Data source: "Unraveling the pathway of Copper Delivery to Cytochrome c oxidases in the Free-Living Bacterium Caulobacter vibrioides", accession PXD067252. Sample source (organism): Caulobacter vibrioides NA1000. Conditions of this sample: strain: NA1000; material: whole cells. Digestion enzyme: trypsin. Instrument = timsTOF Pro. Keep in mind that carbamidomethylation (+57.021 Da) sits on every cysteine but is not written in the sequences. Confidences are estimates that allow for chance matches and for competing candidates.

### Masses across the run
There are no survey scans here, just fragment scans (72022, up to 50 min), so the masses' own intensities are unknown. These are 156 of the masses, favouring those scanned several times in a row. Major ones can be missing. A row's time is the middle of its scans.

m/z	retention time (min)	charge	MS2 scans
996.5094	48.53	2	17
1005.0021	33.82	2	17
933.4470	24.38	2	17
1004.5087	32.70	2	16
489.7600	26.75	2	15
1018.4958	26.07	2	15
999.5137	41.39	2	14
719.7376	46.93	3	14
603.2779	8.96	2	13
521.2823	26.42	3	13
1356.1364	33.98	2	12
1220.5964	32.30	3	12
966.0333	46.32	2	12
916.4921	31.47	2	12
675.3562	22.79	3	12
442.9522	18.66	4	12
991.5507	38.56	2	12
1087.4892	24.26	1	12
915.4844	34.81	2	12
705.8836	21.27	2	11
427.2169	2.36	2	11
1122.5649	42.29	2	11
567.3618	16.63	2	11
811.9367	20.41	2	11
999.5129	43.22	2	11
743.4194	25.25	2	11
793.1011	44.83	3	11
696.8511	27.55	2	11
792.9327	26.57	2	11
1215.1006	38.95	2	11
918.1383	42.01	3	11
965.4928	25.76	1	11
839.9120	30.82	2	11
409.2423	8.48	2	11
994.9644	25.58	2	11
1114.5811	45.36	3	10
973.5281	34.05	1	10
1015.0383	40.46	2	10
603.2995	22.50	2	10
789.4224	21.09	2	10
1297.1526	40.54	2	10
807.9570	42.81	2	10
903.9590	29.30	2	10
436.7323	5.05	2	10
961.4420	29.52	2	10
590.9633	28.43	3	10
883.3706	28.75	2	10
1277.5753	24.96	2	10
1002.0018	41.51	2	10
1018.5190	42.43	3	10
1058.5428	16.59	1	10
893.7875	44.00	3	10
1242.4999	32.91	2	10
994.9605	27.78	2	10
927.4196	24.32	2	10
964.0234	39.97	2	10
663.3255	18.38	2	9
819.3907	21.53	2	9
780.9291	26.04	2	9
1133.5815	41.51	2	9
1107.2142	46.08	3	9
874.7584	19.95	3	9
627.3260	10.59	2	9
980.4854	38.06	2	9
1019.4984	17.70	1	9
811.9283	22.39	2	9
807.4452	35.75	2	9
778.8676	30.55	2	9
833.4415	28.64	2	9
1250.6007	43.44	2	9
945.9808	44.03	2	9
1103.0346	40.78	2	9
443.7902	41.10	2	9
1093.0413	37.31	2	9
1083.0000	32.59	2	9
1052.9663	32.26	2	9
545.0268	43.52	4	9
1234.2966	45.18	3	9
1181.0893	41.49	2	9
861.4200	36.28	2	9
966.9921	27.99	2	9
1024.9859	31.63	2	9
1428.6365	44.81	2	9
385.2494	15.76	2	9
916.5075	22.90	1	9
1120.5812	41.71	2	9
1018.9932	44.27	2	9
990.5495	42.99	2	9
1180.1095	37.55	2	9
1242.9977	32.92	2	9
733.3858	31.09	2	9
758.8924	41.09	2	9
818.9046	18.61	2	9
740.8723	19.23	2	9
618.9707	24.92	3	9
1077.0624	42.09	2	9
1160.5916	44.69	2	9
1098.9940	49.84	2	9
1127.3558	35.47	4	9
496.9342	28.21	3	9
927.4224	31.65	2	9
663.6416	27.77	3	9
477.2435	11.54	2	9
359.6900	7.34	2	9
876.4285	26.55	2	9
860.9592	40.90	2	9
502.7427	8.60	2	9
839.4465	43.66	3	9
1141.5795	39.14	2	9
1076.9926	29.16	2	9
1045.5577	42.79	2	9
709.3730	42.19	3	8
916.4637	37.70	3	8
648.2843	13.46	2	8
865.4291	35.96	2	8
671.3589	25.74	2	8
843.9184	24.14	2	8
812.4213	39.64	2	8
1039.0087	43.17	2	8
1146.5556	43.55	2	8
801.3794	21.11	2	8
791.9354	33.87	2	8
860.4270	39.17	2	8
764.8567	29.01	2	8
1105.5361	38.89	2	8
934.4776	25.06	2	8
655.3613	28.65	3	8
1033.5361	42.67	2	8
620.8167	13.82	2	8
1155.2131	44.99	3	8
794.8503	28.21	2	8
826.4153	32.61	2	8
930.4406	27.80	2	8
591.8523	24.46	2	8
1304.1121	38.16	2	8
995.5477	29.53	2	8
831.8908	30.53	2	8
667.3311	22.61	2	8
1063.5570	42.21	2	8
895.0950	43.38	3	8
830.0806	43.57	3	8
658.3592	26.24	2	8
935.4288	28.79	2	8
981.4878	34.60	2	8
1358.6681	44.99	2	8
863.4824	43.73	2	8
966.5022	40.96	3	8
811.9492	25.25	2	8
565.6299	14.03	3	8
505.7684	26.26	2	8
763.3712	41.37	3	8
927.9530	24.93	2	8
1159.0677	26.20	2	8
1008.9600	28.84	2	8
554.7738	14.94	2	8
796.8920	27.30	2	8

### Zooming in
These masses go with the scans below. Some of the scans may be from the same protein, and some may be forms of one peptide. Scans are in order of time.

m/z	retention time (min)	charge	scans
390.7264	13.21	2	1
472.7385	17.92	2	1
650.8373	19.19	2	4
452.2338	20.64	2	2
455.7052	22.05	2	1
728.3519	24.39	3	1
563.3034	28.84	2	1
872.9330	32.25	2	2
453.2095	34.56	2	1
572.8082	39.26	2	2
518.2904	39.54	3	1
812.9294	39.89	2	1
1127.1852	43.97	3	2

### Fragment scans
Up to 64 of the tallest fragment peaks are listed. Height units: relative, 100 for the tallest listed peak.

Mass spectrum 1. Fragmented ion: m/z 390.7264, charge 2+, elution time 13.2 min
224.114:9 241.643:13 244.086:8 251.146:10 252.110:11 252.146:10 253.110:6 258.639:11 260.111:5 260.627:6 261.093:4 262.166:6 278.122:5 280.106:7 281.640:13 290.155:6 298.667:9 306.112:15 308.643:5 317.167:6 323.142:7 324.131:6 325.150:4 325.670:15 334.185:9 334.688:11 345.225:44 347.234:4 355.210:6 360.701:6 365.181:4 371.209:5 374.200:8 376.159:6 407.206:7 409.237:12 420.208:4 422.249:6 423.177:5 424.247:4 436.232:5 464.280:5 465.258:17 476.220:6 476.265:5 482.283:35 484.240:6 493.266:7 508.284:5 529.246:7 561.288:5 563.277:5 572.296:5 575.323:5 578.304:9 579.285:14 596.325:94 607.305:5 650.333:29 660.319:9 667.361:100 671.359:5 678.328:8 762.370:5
Peak assignments: 224.114 [internal NH-CO] | 241.643 [y4^2] | 252.110 [internal NH] | 290.155 [y5-NH3^2] | 298.667 [y5^2] | 325.670 [y6-NH3^2] | 334.185 [y6^2] | 345.225 [y3] | 436.232 [b4] | 465.258 [y4-NH3] | 482.283 [y4] | 596.325 [y5] | 650.333 [y6-NH3] | 667.361 [y6]
Assignment: IANHLGR
ID confidence: highly likely, 95%
Runners-up: none in contention

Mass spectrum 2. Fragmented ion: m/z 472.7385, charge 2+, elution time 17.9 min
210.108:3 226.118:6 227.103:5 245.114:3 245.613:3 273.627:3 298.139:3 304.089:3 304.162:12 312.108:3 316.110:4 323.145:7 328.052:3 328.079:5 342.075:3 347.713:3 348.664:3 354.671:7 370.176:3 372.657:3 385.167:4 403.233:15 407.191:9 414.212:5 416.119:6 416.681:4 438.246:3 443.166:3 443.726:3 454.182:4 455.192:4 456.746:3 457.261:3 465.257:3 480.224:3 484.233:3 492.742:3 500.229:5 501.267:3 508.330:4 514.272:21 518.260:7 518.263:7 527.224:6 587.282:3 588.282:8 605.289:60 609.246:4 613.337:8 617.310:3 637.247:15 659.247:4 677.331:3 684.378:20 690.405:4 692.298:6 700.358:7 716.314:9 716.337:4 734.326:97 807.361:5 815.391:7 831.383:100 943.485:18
Peak assignments: 227.103 [internal PE] | 304.162 [y2] | 403.233 [y3] | 407.191 [y7-H2O^2] | 518.260 [y4] | 587.282 [y5-H2O] | 605.289 [y5] | 716.314 [y6-H2O] | 734.326 [y6] | 831.383 [y7]
Assignment: LPESDVER
ID confidence: almost certain, 99%
Runners-up: none in contention

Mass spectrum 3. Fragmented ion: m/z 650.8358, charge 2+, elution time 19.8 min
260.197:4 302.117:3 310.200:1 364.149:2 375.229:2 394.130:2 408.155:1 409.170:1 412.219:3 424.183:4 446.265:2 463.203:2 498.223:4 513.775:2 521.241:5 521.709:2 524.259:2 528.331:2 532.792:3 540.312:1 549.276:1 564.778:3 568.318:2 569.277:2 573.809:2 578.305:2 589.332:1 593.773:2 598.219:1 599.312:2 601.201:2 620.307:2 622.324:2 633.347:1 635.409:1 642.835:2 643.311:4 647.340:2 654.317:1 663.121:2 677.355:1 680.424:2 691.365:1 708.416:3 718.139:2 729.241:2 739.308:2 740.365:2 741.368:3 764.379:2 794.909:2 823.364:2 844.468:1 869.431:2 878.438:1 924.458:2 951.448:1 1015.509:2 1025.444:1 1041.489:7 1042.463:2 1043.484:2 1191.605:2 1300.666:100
Peak assignments: 260.197 [y2] | 375.229 [y3] | 521.241 [b9^2] | 568.318 [b5] | 569.277 [b10-NH3^2] | 740.365 [b7] | 1015.509 [y9] | 1041.489 [b9] | 1300.666 [prec]
Assignment: ERPGKGDWDLK
ID confidence: highly likely, 90%
Runners-up: none in contention

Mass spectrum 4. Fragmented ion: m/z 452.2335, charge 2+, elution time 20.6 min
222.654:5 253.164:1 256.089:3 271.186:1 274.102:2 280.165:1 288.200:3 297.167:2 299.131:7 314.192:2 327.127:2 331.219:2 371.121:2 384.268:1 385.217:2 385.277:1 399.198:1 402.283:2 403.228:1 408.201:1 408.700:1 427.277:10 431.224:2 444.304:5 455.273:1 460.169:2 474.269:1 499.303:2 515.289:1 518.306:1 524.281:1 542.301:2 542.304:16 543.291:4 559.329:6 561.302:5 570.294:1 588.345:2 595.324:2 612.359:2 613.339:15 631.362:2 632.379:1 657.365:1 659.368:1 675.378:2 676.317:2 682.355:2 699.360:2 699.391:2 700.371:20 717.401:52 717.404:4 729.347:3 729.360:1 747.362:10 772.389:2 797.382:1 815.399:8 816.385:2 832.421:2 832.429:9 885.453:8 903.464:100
Peak assignments: no ion series assigned
Assignment: not identified

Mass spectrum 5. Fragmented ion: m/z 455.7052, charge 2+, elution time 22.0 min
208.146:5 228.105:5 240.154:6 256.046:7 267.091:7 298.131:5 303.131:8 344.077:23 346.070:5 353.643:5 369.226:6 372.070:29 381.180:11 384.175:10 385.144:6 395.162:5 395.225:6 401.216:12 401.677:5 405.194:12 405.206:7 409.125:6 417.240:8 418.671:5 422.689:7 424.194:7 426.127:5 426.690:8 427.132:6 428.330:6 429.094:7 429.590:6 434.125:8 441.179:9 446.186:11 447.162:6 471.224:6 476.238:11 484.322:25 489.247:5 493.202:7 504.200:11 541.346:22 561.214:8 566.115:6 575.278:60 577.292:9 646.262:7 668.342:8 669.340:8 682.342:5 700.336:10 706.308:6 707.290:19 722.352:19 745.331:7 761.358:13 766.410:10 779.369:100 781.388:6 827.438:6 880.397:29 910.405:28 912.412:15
Peak assignments: 381.180 [y7-H2O^2] | 401.216 [y3] | 471.224 [y4-NH3] | 575.278 [y5] | 722.352 [y6] | 761.358 [y7-H2O] | 779.369 [y7] | 910.405 [prec]
Assignment: MGFSSPER
ID confidence: almost certain, 98%
Runners-up: none in contention

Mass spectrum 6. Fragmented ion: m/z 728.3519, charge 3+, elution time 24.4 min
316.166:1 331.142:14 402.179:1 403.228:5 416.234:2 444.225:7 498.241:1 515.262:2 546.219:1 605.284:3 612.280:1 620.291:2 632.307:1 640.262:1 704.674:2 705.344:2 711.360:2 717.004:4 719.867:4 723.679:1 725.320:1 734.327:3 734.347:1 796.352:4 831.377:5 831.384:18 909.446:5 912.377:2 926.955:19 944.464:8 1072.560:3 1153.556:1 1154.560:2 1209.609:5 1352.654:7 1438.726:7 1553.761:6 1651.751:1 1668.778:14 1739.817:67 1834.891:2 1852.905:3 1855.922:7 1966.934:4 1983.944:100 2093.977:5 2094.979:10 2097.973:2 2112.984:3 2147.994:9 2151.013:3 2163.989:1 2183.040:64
Compared with scan 2, the neutral mass is about 1238.57 Da heavier. The peaks in common include that scan's y3, y5, y6 and y7.
Peak assignments: 316.166 [internal MIA] | 331.142 [b3] | 403.228 [y3] | 416.234 [a4] | 444.225 [b4] | 498.241 [b5-NH3] | 515.262 [b5] | 605.284 [y5] | 612.280 [b6-H2O] | 620.291 [b11^2] | 704.674 [y18^3] | 711.360 [y12-NH3^2] | 719.867 [y12^2] | 734.327 [y6] | 831.384 [y7] | 926.955 [y16^2] | 944.464 [y8] | 1072.560 [y9] | 1209.609 [y10] | 1352.654 [b12] | 1438.726 [y12] | 1553.761 [y13] | 1651.751 [y14-NH3] | 1668.778 [y14] | 1739.817 [y15] | 1834.891 [y16-H2O] | 1852.905 [y16] | 1966.934 [y17-NH3] | 1983.944 [y17] | 2093.977 [y18-H2O] | 2094.979 [y18-NH3] | 2183.040 [prec]
Assignment: AQMIADDQTHKLPESDVER
ID confidence: almost certain, 99%
Runners-up: none in contention

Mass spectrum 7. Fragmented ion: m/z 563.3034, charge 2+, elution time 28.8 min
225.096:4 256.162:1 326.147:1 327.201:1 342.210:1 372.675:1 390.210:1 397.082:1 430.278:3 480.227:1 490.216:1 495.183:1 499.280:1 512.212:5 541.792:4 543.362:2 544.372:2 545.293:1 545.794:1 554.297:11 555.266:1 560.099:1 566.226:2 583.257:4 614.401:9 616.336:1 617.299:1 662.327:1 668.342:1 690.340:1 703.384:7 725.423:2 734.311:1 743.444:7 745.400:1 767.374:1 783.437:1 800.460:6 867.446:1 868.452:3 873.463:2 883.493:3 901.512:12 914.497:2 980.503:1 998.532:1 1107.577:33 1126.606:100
Peak assignments: no ion series assigned
Assignment: not identified

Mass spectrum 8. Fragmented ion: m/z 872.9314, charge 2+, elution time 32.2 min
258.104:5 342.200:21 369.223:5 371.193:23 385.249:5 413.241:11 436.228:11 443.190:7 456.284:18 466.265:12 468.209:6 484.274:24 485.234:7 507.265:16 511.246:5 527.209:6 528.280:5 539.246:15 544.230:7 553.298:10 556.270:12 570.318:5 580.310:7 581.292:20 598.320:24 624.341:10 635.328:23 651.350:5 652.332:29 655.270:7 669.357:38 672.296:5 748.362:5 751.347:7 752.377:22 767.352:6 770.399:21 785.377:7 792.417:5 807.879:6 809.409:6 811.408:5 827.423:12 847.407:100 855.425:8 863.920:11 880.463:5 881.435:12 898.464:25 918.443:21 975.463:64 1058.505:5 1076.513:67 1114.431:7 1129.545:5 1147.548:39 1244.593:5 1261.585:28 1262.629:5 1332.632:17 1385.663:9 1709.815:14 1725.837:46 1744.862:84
Peak assignments: 342.200 [b3] | 371.193 [internal LDAA] | 413.241 [b4] | 436.228 [y3] | 456.284 [a5] | 466.265 [b5-H2O] | 484.274 [b5] | 507.265 [y4] | 580.310 [b6-H2O] | 581.292 [b6-NH3] | 598.320 [b6] | 635.328 [y5] | 651.350 [b7-H2O] | 652.332 [b7-NH3] | 669.357 [b7] | 751.347 [y15-NH3^2] | 770.399 [b8] | 807.879 [y16-NH3^2] | 809.409 [b9-H2O] | 827.423 [b9] | 847.407 [y7] | 863.920 [prec-H2O^2] | 880.463 [b10-H2O] | 881.435 [b10-NH3] | 898.464 [b10] | 918.443 [y8] | 975.463 [y9] | 1058.505 [y10-H2O] | 1076.513 [y10] | 1129.545 [y11-H2O] | 1147.548 [y11] | 1261.585 [y12] | 1332.632 [y13] | 1385.663 [y14-H2O] | 1744.862 [prec]
Assignment: LLDAANATGAPDQAFNR
ID confidence: almost certain, 99%
Runners-up: none in contention

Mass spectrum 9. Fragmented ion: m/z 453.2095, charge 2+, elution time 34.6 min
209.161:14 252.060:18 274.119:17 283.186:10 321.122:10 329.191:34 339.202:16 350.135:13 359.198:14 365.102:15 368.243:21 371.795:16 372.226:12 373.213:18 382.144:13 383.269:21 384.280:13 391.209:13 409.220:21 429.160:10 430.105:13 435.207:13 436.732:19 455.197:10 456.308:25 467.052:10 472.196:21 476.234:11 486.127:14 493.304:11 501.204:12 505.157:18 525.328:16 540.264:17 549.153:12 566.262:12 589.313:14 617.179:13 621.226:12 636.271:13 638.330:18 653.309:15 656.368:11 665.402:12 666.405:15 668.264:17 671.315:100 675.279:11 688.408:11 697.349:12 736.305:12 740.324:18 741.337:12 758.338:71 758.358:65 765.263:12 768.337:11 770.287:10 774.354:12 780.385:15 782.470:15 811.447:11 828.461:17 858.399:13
Peak assignments: 350.135 [b3] | 391.209 [y3-H2O] | 409.220 [y3] | 653.309 [y5-H2O] | 671.315 [y5] | 740.324 [y6-H2O] | 758.338 [y6]
Assignment: FSDFFSR
ID confidence: highly likely, 95%
Runners-up: none in contention

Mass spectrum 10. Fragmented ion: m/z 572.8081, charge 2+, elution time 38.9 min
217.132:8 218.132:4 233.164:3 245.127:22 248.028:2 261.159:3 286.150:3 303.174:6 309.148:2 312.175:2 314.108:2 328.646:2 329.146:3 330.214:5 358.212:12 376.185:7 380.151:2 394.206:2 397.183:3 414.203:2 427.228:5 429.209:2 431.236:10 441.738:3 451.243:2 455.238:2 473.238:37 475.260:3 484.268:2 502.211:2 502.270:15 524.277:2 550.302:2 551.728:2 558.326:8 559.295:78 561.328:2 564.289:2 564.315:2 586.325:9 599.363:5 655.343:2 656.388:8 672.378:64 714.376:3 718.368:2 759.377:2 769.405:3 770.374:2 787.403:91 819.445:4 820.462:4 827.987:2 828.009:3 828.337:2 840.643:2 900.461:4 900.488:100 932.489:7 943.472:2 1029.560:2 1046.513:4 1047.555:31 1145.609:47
Peak assignments: 217.132 [a2] | 233.164 [internal FI-CO] | 245.127 [b2] | 261.159 [internal FI] | 286.150 [y2-NH3] | 303.174 [y2] | 330.214 [a3] | 358.212 [b3] | 376.185 [internal FID] | 394.206 [y7^2] | 414.203 [y3-NH3] | 431.236 [y3] | 441.738 [y8-H2O^2] | 473.238 [b4] | 502.270 [y4] | 524.277 [y9^2] | 558.326 [a5] | 559.295 [y5] | 564.289 [prec-NH3^2] | 586.325 [b5] | 655.343 [y6-NH3] | 672.378 [y6] | 714.376 [b7] | 770.374 [y7-NH3] | 787.403 [y7] | 900.488 [y8] | 1047.555 [y9]
Assignment: PFIDLGAQQR
ID confidence: almost certain, 99%
Runners-up: none in contention

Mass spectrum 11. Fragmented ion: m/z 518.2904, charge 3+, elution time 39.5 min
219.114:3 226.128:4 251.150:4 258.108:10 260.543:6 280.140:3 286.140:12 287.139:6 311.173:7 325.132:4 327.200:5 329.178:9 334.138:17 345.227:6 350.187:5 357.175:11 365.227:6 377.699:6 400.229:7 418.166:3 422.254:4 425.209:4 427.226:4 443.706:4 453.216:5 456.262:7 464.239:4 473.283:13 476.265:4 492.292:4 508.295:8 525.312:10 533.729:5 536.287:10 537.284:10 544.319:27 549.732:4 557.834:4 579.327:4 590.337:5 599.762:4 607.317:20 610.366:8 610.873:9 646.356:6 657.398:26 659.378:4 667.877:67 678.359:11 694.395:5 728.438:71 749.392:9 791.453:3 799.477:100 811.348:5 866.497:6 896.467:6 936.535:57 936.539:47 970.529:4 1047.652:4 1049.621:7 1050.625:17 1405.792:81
Peak assignments: 219.114 [b2] | 251.150 [internal LH] | 258.108 [internal ADA] | 280.140 [internal HAA] | 286.140 [internal DAV] | 327.200 [internal AALA] | 334.138 [b3] | 345.227 [y3] | 357.175 [internal ADAV] | 377.699 [b7^2] | 456.262 [y4-NH3] | 473.283 [y4] | 525.312 [y10^2] | 544.319 [y5] | 610.366 [y12^2] | 610.873 [y12^2+i] | 657.398 [y6] | 659.378 [y13-NH3^2] | 667.877 [y13^2] | 694.395 [y14-H2O^2] | 728.438 [y7] | 799.477 [y8] | 896.467 [b9] | 936.539 [y9] | 1049.621 [y10] | 1405.792 [y14]
Assignment: FADAVLHAALAQAVR
ID confidence: almost certain, 99%
Runners-up: none in contention

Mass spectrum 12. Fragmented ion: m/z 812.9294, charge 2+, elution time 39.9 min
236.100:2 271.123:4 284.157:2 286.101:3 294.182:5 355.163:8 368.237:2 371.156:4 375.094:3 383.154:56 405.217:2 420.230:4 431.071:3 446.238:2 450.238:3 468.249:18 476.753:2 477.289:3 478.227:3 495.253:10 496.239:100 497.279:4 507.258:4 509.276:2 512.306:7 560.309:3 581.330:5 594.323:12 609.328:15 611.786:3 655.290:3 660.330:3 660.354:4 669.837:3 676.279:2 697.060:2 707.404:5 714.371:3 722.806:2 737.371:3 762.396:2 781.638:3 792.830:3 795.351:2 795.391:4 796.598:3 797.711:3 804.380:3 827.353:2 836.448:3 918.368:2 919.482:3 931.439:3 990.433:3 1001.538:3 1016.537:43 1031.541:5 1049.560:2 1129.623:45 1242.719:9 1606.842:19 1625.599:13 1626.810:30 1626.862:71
Peak assignments: 446.238 [y4] | 478.227 [b5-H2O] | 496.239 [b5] | 581.330 [a6] | 609.328 [b6] | 836.448 [b8] | 1016.537 [y9] | 1129.623 [y10]
Assignment: [Acetyl]-PTPSALLNVMIEAAR
ID confidence: about even, 50%
Runners-up: something unlisted, about even, 50%

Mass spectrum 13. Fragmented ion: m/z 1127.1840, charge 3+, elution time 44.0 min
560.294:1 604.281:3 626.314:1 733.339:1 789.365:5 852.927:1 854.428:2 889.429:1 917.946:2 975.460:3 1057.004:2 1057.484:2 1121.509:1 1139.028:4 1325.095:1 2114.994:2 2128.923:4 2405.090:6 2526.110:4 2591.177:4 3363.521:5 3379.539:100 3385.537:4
Peak assignments: 560.294 [b11^2] | 604.281 [y4] | 789.365 [y6] | 854.428 [b8] | 917.946 [b18^2] | 975.460 [y8] | 1057.004 [b20^2] | 1121.509 [prec-NH3^3] | 2405.090 [b22] | 2526.110 [y22] | 2591.177 [b24] | 3379.539 [prec]
Assignment: LRPDPSSTPPAMPVDAAMDYYESVGQNWER
ID confidence: about even, 60%
Runners-up: something unlisted, about even, 40%

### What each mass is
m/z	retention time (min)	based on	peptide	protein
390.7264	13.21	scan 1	IANHLGR	glnE
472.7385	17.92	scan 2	LPESDVER	glnE
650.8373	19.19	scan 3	ERPGKGDWDLK	glnE
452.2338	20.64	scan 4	no label	-
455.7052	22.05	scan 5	MGFSSPER	glnE
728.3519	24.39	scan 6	AQMIADDQTHKLPESDVER	glnE
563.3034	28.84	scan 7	no label	-
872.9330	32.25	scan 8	LLDAANATGAPDQAFNR	glnE
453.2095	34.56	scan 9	FSDFFSR	glnE
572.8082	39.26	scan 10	PFIDLGAQQR	3-amino-5-hydroxybenzoic acid synthase family (A0A0H3CCY7)
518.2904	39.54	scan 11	FADAVLHAALAQAVR	glnE
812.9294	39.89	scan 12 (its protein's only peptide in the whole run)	[Acetyl]-PTPSALLNVMIEAAR (uncertain)	Inositol-1-monophosphatase (A0A0H3CD45), if the peptide is right (rests on one peptide)
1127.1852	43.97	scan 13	LRPDPSSTPPAMPVDAAMDYYESVGQNWER (uncertain)	glnE, if the peptide is right

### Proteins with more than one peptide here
- Scans 1, 2, 3, 5, 6, 8, 9 and 11: 8 peptides of Bifunctional glutamine synthetase adenylyltransferase/adenylyl-removing enzyme (glnE, Q9A4S7). These scans cover residues 161-175, 242-248, 426-444, 509-516, 548-571 and 856-866 of its 986 residues. Scan 13 may belong here too.